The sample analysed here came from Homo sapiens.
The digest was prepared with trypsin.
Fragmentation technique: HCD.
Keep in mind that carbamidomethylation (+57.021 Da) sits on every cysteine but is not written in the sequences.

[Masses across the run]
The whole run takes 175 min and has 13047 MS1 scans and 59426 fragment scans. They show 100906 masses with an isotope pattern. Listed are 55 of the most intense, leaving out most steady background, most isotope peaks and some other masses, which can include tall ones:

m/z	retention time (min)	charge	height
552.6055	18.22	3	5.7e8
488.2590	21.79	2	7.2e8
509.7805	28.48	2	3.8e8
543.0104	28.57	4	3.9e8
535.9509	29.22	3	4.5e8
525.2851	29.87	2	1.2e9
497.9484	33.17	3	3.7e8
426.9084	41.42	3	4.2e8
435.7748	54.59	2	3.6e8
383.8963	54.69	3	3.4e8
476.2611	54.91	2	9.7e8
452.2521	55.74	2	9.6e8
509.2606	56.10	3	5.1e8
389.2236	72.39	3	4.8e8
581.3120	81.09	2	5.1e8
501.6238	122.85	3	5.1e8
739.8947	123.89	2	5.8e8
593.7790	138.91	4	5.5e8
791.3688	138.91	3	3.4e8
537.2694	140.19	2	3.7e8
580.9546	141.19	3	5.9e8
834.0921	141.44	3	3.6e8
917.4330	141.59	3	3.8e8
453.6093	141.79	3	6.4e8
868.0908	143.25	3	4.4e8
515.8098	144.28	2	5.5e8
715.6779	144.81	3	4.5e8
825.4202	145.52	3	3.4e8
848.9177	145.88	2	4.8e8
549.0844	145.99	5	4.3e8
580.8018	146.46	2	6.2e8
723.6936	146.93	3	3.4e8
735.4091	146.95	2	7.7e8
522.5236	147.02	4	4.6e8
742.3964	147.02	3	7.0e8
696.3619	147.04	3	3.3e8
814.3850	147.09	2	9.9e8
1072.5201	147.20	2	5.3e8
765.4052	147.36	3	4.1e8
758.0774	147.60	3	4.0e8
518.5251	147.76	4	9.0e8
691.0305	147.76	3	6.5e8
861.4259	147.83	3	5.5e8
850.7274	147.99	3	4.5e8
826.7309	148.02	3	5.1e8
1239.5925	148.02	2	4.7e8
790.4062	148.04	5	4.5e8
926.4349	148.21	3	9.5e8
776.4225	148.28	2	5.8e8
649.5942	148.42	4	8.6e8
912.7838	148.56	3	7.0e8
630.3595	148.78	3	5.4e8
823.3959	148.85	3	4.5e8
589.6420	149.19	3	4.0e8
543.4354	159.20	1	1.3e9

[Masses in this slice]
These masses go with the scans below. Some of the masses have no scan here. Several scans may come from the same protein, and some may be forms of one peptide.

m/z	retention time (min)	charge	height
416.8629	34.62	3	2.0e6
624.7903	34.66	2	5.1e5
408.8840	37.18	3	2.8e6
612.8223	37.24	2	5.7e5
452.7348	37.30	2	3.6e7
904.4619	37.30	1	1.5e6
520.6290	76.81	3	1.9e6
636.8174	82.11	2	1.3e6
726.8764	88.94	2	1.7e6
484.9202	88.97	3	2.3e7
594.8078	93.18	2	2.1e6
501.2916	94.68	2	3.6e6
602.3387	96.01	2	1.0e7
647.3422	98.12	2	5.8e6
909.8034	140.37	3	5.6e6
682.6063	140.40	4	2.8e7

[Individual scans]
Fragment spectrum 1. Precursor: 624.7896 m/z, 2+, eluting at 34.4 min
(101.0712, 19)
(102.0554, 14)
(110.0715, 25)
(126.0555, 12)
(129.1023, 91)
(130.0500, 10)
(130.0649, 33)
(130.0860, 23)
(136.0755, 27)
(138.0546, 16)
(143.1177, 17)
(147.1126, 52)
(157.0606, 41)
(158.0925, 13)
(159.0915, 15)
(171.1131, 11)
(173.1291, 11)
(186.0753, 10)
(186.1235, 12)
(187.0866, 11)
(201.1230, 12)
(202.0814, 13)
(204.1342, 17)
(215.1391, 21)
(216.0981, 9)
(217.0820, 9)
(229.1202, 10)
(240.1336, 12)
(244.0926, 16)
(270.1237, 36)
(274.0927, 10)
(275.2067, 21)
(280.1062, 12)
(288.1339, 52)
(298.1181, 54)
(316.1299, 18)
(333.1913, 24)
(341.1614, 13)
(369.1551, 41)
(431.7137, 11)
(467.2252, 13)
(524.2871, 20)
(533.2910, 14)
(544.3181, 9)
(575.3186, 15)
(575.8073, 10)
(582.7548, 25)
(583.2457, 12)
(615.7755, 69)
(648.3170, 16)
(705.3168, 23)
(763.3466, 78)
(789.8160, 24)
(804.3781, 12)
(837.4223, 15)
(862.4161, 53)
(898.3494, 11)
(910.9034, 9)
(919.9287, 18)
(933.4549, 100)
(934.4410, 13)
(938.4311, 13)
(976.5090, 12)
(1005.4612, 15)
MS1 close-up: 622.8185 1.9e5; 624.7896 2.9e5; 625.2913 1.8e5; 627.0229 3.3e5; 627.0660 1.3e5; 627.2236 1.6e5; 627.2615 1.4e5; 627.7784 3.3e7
Assignments: {"147.11": "y1 +K", "275.21": "y2 +K", "533.29": "y4 +EE", "648.32": "y5 +D", "763.35": "y6 +D", "862.42": "y7 +V", "431.71": "y7²⁺", "933.45": "y8 +A", "467.23": "y8²⁺", "316.13": "b2 +EW", "129.10": "y1-H2O", "130.09": "y1-NH3", "298.12": "b2-H2O", "369.16": "b3-H2O", "583.25": "b5-H2O", "102.06": "a1", "288.13": "a2", "615.78": "p-H2O²⁺", "143.12": "int(AV-CO)", "171.11": "int(AV)", "159.09": "imm W"}
Top hit: EWAVDDEEKK (prob. 0.99)
Source protein: PH and SEC7 domain-containing protein 3 (PSD3, Q9NYI0)

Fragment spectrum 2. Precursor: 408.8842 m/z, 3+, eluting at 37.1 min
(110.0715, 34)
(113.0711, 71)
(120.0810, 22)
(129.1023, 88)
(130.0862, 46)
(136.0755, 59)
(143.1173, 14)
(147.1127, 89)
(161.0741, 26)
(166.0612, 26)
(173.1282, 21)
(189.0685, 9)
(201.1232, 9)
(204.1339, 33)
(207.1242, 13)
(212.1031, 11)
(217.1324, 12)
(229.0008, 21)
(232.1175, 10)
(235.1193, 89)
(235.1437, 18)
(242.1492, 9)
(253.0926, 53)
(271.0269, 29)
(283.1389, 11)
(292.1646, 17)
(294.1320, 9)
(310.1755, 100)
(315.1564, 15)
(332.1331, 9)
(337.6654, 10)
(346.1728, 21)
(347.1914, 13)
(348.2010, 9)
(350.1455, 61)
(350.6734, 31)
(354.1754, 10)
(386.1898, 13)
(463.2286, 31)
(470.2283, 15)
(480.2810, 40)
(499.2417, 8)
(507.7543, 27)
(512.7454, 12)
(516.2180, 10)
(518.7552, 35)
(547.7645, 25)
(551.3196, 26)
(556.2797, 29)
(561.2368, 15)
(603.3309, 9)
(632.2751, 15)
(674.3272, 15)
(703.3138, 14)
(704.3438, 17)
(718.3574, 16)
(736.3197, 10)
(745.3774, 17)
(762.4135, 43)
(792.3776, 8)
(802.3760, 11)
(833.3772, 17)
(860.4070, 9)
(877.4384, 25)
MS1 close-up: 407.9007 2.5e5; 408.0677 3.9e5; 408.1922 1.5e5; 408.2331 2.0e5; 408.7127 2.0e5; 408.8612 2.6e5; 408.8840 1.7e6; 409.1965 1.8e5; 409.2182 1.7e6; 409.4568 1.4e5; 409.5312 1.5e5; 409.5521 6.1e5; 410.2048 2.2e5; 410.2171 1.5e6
Assignments: {"147.11": "y1 +K", "310.18": "y2 +Y", "480.28": "y4 +AV", "551.32": "y5 +A", "762.41": "y7 +PN", "877.44": "y8 +D", "507.75": "y9²⁺ +H", "556.28": "y10²⁺ +P", "348.20": "b3 +IPH", "463.23": "b4 +D", "232.12": "b4²⁺", "674.33": "b6 +PN", "337.67": "b6²⁺", "129.10": "y1-H2O", "130.09": "y1-NH3", "292.16": "y2-H2O", "860.41": "y8-NH3", "499.24": "y9-NH3²⁺", "547.76": "y10-NH3²⁺", "242.15": "int(AAV)", "283.14": "int(PNA)", "350.15": "int(PHD)", "354.18": "int(PNAA)", "561.24": "int(PHDPN)", "632.28": "int(PHDPNA)", "110.07": "imm H", "136.08": "imm Y"}
Top hit: IPHDPNAAVYK (prob. 0.99)
Source protein: PH and SEC7 domain-containing protein 3 (PSD3, Q9NYI0)

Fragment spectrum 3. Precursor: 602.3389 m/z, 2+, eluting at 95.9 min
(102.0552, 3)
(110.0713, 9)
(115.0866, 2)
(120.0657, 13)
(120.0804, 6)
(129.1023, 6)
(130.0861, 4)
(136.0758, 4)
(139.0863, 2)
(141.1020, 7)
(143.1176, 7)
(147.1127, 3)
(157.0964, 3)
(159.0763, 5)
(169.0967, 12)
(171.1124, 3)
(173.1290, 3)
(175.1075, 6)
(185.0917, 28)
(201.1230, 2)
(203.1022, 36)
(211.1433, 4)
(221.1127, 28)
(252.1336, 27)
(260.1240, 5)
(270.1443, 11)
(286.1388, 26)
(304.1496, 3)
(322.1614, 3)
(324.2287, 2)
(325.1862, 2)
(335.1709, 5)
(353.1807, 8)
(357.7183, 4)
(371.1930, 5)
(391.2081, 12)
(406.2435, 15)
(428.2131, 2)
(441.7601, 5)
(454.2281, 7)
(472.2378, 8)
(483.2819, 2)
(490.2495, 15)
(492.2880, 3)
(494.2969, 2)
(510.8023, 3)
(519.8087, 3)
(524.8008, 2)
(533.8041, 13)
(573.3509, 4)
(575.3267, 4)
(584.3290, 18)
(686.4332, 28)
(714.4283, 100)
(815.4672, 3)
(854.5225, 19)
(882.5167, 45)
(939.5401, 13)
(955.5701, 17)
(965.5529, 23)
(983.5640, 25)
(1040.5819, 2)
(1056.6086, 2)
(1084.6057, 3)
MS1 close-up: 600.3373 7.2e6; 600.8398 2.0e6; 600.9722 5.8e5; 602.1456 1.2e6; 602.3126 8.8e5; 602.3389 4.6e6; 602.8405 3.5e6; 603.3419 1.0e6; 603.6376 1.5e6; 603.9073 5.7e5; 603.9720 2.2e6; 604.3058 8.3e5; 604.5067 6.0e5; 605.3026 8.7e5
Assignments: {"120.07": "y1 +T", "221.11": "y2 +T", "322.16": "y3 +T", "490.25": "y5 +PA", "1056.61": "y10", "391.21": "b3 +FSR", "714.43": "b6 +PLL", "357.72": "b6²⁺", "406.24": "b7²⁺ +P", "882.52": "b8 +A", "441.76": "b8²⁺", "983.56": "b9 +T", "492.29": "b9²⁺", "1084.61": "b10 +T", "102.06": "y1-H2O", "203.10": "y2-H2O", "304.15": "y3-H2O", "472.24": "y5-H2O", "965.55": "b9-H2O", "483.28": "b9-H2O²⁺", "533.80": "b10-H2O²⁺", "686.43": "a6", "854.52": "a8", "955.57": "a9", "141.10": "int(PA-CO)", "169.10": "int(PA)", "211.14": "int(PL)", "252.13": "int(PAT-H2O)", "270.14": "int(PAT)", "324.23": "int(PLL)", "371.19": "int(PATT)", "120.08": "imm F"}
Top hit: FSRPLLPATTT (prob. 0.99)
Source protein: PH and SEC7 domain-containing protein 3 (PSD3, Q9NYI0)

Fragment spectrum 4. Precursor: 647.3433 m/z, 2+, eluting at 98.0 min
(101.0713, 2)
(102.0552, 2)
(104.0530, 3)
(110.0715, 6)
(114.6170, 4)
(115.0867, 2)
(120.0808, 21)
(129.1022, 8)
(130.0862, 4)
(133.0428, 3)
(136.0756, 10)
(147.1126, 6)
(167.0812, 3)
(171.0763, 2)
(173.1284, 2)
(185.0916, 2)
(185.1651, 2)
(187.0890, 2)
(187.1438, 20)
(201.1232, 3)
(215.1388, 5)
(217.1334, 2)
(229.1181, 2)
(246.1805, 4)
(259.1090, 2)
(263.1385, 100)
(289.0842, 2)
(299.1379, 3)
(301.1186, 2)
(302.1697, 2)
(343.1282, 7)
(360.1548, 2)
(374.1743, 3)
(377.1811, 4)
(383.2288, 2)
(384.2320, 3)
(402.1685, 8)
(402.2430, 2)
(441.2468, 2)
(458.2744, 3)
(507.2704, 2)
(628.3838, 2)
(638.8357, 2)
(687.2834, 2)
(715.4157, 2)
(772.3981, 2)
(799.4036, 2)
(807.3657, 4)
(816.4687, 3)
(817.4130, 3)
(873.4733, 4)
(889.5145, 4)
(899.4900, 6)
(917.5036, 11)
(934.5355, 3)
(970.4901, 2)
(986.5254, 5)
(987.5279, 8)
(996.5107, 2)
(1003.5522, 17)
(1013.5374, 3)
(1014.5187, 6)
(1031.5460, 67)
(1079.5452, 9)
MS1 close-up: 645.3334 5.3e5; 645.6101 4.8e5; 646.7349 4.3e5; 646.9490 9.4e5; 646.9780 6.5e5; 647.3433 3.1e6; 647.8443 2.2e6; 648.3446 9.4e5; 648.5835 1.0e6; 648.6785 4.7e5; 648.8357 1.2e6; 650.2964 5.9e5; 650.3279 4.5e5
Assignments: {"263.14": "y2 +PF", "377.18": "y3 +N", "1079.55": "y10", "215.14": "b2 +TI", "302.17": "b3 +S", "458.27": "b4 +R", "715.42": "b7 +IGS", "917.50": "b9 +TT", "1031.55": "b10 +N", "360.15": "y3-NH3", "441.25": "b4-NH3", "899.49": "b9-H2O", "1013.54": "b10-H2O", "1014.52": "b10-NH3", "507.27": "b10-H2O²⁺", "187.14": "a2", "889.51": "a9", "1003.55": "a10", "638.84": "p-NH3²⁺", "173.13": "int(IS-CO)", "201.12": "int(IS)", "120.08": "imm F"}
Top hit: TISRIGSTTNPF (prob. 0.99)
Source protein: PH and SEC7 domain-containing protein 3 (PSD3, Q9NYI0)

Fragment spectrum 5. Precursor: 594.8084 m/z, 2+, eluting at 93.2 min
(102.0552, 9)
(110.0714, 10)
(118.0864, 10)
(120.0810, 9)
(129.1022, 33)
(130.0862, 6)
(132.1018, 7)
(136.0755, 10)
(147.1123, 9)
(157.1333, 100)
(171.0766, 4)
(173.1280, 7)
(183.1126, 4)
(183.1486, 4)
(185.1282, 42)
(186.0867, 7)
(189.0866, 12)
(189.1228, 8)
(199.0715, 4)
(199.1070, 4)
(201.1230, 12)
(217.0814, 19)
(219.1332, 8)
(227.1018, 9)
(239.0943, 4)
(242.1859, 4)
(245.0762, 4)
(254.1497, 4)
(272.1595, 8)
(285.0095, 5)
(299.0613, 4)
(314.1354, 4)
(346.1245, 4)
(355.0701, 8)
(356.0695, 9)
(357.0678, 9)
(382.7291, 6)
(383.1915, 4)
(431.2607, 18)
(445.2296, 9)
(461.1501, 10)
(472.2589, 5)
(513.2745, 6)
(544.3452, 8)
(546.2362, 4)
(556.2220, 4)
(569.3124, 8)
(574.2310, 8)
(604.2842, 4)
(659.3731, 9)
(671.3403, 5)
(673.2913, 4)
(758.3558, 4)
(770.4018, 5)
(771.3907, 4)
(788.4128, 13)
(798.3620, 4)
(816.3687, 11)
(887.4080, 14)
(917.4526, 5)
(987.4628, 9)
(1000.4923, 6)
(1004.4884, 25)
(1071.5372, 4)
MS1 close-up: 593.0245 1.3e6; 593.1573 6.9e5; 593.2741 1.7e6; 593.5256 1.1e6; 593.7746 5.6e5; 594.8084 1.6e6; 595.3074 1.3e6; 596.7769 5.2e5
Assignments: {"118.09": "y1 +V", "189.12": "y2 +A", "431.26": "y4 +KN", "544.35": "y5 +L", "659.37": "y6 +D", "788.41": "y7 +E", "917.45": "y8 +E", "1004.49": "y9 +S", "185.13": "b2 +AL", "272.16": "b3 +S", "758.36": "b7", "1000.49": "b9 +KN", "1071.54": "b10 +A", "770.40": "y7-H2O", "771.39": "y7-NH3", "987.46": "y9-NH3", "254.15": "b3-H2O", "383.19": "b4-H2O", "157.13": "a2", "173.13": "int(LS-CO)", "183.11": "int(LS-H2O)", "186.09": "int(NA)", "189.09": "int(SE-CO)", "199.07": "int(SE-H2O)", "201.12": "int(LS)", "217.08": "int(SE)", "242.19": "int(LK)", "245.08": "int(ED)", "346.12": "int(SEE)", "461.15": "int(SEED)", "102.06": "imm E"}
Top hit: ALSEEDLKNAV (prob. 0.99)
Source protein: PH and SEC7 domain-containing protein 3 (PSD3, Q9NYI0)

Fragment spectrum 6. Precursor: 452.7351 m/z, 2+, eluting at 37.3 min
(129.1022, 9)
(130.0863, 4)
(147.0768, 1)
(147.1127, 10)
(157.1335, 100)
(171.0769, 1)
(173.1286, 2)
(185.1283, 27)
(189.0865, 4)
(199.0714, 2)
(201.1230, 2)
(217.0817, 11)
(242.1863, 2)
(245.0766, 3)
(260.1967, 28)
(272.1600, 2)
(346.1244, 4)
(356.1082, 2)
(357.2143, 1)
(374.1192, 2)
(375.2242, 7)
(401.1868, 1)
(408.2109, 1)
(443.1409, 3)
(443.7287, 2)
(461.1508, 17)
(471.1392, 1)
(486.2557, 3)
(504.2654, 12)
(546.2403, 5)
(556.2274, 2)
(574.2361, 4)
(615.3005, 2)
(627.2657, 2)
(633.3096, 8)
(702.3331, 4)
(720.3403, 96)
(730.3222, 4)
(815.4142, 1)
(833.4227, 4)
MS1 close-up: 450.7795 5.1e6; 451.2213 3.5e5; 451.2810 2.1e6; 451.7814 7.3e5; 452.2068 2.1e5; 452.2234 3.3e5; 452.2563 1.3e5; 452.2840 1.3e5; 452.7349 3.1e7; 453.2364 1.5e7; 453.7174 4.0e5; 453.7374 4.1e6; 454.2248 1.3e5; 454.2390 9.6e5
Compared with scan 5, the neutral mass is about 284.15 Da lighter. The peaks in common include scan 5's b2 and b3. Shifted by that mass: that scan's y4 to 147.11 (y1 here), y5 to 260.20 (y2 here), y6 to 375.22 (y3 here), y7 to 504.27 (y4 here), y8 to 633.31 (y5 here).
Assignments: {"147.11": "y1 +K", "260.20": "y2 +L", "375.22": "y3 +D", "504.27": "y4 +E", "633.31": "y5 +E", "720.34": "y6 +S", "833.42": "y7 +L", "185.13": "b2 +AL", "272.16": "b3 +S", "129.10": "y1-H2O", "130.09": "y1-NH3", "242.19": "y2-H2O", "357.21": "y3-H2O", "486.26": "y4-H2O", "615.30": "y5-H2O", "702.33": "y6-H2O", "815.41": "y7-H2O", "408.21": "y7-H2O²⁺", "627.27": "b6-H2O", "157.13": "a2", "443.73": "p-H2O²⁺", "173.13": "int(LS-CO)", "189.09": "int(SE-CO)", "199.07": "int(SE-H2O)", "201.12": "int(LS)", "217.08": "int(SE)", "245.08": "int(ED)", "346.12": "int(SEE)", "356.11": "int(EED-H2O)", "374.12": "int(EED)", "461.15": "int(SEED)"}
Top hit: ALSEEDLK (prob. 0.99)
Source protein: PH and SEC7 domain-containing protein 3 (PSD3, Q9NYI0)

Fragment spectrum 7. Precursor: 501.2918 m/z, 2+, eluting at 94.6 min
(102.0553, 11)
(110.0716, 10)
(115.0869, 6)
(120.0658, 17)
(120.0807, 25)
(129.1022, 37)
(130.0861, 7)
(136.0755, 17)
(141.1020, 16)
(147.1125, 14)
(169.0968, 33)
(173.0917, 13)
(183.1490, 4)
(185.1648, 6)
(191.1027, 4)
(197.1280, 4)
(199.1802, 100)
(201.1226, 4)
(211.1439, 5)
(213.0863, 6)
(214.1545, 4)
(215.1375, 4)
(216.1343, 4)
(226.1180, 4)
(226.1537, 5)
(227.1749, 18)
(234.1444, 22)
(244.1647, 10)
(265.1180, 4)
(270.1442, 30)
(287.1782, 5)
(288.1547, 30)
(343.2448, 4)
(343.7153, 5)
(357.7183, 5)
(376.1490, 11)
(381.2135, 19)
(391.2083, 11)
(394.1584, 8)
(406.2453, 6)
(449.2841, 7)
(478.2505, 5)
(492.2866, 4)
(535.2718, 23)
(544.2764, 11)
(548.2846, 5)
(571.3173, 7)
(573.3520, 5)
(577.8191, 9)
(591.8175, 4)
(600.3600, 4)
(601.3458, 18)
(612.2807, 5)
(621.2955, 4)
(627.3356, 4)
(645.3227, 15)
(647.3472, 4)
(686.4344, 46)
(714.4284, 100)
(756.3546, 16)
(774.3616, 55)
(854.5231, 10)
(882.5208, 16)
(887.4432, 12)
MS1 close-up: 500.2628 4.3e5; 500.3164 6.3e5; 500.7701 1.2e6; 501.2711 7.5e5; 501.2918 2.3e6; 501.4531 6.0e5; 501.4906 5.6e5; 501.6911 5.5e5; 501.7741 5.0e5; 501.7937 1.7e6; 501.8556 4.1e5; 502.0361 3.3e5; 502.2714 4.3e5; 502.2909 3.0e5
Against scan 3, the neutral mass is about 202.09 Da lighter. Recurring here: scan 3's b3, b6, b6²⁺, b7²⁺, b8 and y1. Shifted by that mass: scan 3's y5 to 288.15 (y3 here).
Assignments: {"120.07": "y1 +T", "191.10": "y2 +A", "288.15": "y3 +P", "391.21": "b3 +FSR", "601.35": "b5 +PL", "714.43": "b6 +L", "357.72": "b6²⁺", "406.25": "b7²⁺ +P", "882.52": "b8 +A", "102.06": "y1-H2O", "173.09": "y2-H2O", "270.14": "y3-H2O", "573.35": "a5", "686.43": "a6", "854.52": "a8", "492.29": "p-H2O²⁺", "120.08": "imm F"}
Top hit: FSRPLLPAT (prob. 0.99)
Source protein: PH and SEC7 domain-containing protein 3 (PSD3, Q9NYI0)

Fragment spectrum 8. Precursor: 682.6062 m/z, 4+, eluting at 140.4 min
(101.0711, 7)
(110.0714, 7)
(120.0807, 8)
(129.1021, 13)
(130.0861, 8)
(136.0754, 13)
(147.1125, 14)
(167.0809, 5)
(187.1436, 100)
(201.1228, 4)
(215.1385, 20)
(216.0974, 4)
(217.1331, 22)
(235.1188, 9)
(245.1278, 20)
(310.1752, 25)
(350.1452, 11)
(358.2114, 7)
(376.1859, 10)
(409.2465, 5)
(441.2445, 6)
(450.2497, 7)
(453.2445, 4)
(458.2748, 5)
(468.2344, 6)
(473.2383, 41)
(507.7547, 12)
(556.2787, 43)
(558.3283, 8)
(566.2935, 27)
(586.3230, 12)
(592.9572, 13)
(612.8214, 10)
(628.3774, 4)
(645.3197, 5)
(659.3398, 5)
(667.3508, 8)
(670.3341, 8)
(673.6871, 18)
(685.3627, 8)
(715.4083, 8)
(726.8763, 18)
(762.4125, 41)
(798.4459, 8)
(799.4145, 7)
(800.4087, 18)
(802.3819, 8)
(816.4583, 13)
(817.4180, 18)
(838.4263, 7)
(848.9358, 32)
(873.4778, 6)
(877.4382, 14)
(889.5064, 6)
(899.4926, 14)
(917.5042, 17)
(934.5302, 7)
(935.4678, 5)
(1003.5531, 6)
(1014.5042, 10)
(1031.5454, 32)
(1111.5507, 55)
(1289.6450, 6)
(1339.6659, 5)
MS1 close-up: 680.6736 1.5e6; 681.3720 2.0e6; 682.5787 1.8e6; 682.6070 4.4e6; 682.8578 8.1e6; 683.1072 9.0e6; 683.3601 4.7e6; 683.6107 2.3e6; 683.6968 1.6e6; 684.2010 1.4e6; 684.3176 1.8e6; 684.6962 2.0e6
Against scan 4, the neutral mass is about 1433.72 Da heavier. The peaks in common include that scan's b2, b4, b7, b9 and b10.
Assignments: {"147.11": "y1 +K", "310.18": "y2 +Y", "409.25": "y3 +V", "762.41": "y7", "877.44": "y8 +D", "1014.50": "y9 +H", "507.75": "y9²⁺", "1111.55": "y10 +P", "556.28": "y10²⁺", "612.82": "y11²⁺ +I", "1339.67": "y12 +D", "670.33": "y12²⁺", "726.88": "y13²⁺ +L", "800.41": "y14²⁺ +F", "848.94": "y15²⁺ +P", "566.29": "y15³⁺", "838.43": "y23³⁺", "215.14": "b2 +TI", "458.27": "b4 +SR", "628.38": "b6 +IG", "715.41": "b7 +S", "358.21": "b7²⁺", "816.46": "b8 +T", "917.50": "b9 +T", "1031.55": "b10 +N", "129.10": "y1-H2O", "130.09": "y1-NH3", "441.24": "b4-NH3", "798.45": "b8-H2O", "899.49": "b9-H2O", "450.25": "b9-H2O²⁺", "187.14": "a2", "889.51": "a9", "1003.55": "a10", "201.12": "int(IS)", "216.10": "int(TN)", "217.13": "int(PF-CO)", "235.12": "int(PH)", "245.13": "int(PF)", "350.15": "int(PHD)", "376.19": "int(FLD)", "453.24": "int(PNAAV)", "473.24": "int(PFLD)", "586.32": "int(PFLDI)", "110.07": "imm H", "120.08": "imm F", "136.08": "imm Y"}
Top hit: TISRIGSTTNPFLDIPHDPNAAVYK (prob. 0.99)
Source protein: PH and SEC7 domain-containing protein 3 (PSD3, Q9NYI0)

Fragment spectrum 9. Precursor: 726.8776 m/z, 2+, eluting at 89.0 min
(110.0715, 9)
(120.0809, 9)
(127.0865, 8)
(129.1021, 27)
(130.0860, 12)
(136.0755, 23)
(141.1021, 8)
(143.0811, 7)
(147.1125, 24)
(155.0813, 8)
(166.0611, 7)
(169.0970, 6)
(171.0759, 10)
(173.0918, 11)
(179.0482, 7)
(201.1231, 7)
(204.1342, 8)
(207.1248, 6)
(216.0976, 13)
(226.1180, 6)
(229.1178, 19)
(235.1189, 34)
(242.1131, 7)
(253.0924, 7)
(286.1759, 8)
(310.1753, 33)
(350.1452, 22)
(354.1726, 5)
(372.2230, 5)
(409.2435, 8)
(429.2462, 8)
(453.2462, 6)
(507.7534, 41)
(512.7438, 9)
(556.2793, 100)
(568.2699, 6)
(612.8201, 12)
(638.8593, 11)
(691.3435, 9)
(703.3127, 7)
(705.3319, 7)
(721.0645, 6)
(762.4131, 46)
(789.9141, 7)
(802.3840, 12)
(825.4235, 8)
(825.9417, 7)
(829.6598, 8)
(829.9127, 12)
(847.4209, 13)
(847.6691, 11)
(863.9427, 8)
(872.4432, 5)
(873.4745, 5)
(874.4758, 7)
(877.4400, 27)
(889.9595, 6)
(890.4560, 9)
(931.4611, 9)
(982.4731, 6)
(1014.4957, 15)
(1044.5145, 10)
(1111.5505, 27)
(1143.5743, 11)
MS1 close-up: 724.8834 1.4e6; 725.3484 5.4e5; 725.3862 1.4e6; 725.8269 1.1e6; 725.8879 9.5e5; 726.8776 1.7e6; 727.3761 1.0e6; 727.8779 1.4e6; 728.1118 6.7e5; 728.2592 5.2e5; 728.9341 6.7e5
Compared with scan 2, the neutral mass is about 228.11 Da heavier. Shared peaks include that scan's y1, y2, y7, y8, y9²⁺ and y10²⁺. Moved by the same mass: scan 2's b4 to 691.34 (b6 here).
Assignments: {"147.11": "y1 +K", "310.18": "y2 +Y", "409.24": "y3 +V", "762.41": "y7", "877.44": "y8 +D", "1014.50": "y9 +H", "507.75": "y9²⁺", "1111.55": "y10 +P", "556.28": "y10²⁺", "612.82": "y11²⁺ +I", "229.12": "b2 +LD", "691.34": "b6", "1044.51": "b10", "1143.57": "b11 +V", "129.10": "y1-H2O", "130.09": "y1-NH3", "201.12": "a2", "143.08": "int(AA)", "207.12": "int(PH-CO)", "235.12": "int(PH)", "253.09": "int(HD)", "350.15": "int(PHD)", "453.25": "int(PNAAV)", "110.07": "imm H", "136.08": "imm Y"}
Top hit: LDIPHDPNAAVYK (prob. 0.99)
Source protein: PH and SEC7 domain-containing protein 3 (PSD3, Q9NYI0)

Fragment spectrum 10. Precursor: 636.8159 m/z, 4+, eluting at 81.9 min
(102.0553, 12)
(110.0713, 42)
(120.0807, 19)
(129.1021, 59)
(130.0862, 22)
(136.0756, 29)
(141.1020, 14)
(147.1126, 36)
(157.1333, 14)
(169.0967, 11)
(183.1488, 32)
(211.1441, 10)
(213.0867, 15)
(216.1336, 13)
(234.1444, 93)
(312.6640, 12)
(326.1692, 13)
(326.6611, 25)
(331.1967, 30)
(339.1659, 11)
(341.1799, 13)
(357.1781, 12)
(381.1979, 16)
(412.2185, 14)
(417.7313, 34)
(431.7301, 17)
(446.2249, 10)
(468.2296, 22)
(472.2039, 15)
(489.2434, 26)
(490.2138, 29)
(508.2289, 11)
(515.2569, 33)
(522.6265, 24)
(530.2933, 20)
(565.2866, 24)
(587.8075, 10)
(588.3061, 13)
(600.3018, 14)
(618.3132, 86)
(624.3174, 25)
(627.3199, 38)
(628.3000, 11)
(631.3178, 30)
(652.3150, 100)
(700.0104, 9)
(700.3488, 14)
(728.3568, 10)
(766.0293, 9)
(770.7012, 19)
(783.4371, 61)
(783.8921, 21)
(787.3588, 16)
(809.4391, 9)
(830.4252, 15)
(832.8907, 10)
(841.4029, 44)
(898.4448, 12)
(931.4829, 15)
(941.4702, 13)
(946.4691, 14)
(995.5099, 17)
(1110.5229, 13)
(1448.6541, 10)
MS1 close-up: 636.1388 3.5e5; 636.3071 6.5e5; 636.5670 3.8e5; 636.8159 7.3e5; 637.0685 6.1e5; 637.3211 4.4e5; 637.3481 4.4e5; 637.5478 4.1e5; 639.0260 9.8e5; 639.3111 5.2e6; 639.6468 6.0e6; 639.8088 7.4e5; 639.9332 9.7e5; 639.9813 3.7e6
Assignments: {"147.11": "y1 +K", "234.14": "y2 +S", "446.22": "y4 +PD", "783.89": "y14²⁺", "841.40": "y15²⁺ +D", "946.47": "y17²⁺ +PI", "631.32": "y17³⁺", "515.26": "b4", "652.32": "b5 +H", "326.66": "b5²⁺", "431.73": "b7²⁺ +PI", "489.24": "b8²⁺ +D", "700.01": "b18³⁺", "770.70": "b20³⁺ +PD", "129.10": "y1-H2O", "130.09": "y1-NH3", "216.13": "y2-H2O", "624.32": "a5", "326.17": "int(PID)", "357.18": "int(TASP)", "102.06": "imm E", "110.07": "imm H", "120.08": "imm F", "700.35": "b18³⁺ isotope"}
Top hit: RETQHPIDFETSLQRTASPDSK with an M+1 precursor (prob. 0.90)
Source protein: PH and SEC7 domain-containing protein 3 (PSD3, Q9NYI0)

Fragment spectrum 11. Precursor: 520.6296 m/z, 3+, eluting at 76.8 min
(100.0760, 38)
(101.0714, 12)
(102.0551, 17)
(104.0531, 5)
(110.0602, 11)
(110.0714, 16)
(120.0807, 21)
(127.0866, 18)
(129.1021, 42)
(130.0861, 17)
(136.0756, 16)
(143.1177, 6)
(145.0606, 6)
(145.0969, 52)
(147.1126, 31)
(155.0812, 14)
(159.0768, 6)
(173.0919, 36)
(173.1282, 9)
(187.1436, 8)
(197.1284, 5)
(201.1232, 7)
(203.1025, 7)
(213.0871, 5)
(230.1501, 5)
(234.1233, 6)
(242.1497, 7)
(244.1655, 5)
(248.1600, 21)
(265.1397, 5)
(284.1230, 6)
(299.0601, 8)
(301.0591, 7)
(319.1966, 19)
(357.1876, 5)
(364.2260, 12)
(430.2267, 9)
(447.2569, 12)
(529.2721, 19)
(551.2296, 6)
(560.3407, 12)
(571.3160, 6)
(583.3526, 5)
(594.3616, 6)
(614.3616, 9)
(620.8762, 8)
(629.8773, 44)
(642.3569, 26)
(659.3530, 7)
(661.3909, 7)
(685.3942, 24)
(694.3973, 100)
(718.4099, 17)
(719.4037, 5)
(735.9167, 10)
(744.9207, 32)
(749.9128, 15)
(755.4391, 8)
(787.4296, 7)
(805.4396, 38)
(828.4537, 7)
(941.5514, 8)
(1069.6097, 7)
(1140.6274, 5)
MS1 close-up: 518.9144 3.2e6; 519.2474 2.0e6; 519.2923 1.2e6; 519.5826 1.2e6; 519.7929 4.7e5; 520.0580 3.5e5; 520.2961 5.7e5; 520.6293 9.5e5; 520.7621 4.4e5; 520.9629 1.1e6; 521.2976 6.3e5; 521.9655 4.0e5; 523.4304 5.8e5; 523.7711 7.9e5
Assignments: {"147.11": "y1 +K", "248.16": "y2 +T", "319.20": "y3 +A", "447.26": "y4 +Q", "560.34": "y5 +L", "661.39": "y6 +T", "718.41": "y7 +G", "805.44": "y8 +S", "594.36": "y11²⁺ +RII", "629.88": "y12²⁺ +A", "694.40": "y13²⁺ +E", "744.92": "y14²⁺ +T", "173.09": "b2 +AT", "529.27": "b5 +EAR", "265.14": "b5²⁺", "642.36": "b6 +I", "755.44": "b7 +I", "129.10": "y1-H2O", "130.09": "y1-NH3", "230.15": "y2-H2O", "430.23": "y4-NH3", "787.43": "y8-H2O", "620.88": "y12-H2O²⁺", "685.39": "y13-H2O²⁺", "735.92": "y14-H2O²⁺", "155.08": "b2-H2O", "284.12": "b3-H2O", "145.10": "a2", "614.36": "a6", "145.06": "int(SG)", "159.08": "int(GT)", "173.13": "int(IS-CO)", "201.12": "int(IS)", "242.15": "int(LQ)", "357.19": "int(EAR)", "101.07": "imm Q", "102.06": "imm E"}
Top hit: ATEARIISGTLQATK (prob. 0.99)
Source protein: PH and SEC7 domain-containing protein 3 (PSD3, Q9NYI0)

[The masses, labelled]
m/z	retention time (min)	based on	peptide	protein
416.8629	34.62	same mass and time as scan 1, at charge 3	EWAVDDEEKK	PSD3
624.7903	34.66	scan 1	EWAVDDEEKK	PSD3
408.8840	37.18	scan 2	IPHDPNAAVYK	PSD3
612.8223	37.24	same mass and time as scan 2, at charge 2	IPHDPNAAVYK	PSD3
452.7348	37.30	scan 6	ALSEEDLK	PSD3
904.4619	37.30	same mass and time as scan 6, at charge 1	ALSEEDLK	PSD3
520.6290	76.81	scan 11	ATEARIISGTLQATK	PSD3
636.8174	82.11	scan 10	RETQHPIDFETSLQRTASPDSK with an M+1 precursor	PSD3
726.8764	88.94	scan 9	LDIPHDPNAAVYK	PSD3
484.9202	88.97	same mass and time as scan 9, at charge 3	LDIPHDPNAAVYK	PSD3
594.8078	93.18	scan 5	ALSEEDLKNAV	PSD3
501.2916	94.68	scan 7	FSRPLLPAT	PSD3
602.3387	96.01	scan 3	FSRPLLPATTT	PSD3
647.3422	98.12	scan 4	TISRIGSTTNPF	PSD3
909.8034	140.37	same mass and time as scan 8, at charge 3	TISRIGSTTNPFLDIPHDPNAAVYK	PSD3
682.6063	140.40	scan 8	TISRIGSTTNPFLDIPHDPNAAVYK	PSD3

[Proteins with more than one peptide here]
- Scans 1, 2, 3, 4, 5, 6, 7, 8, 9, 10 and 11: 11 peptides of PH and SEC7 domain-containing protein 3 (PSD3, Q9NYI0). These scans cover residues 140-154, 314-335, 737-746, 764-788, 836-846 and 915-925 of its 1048 residues.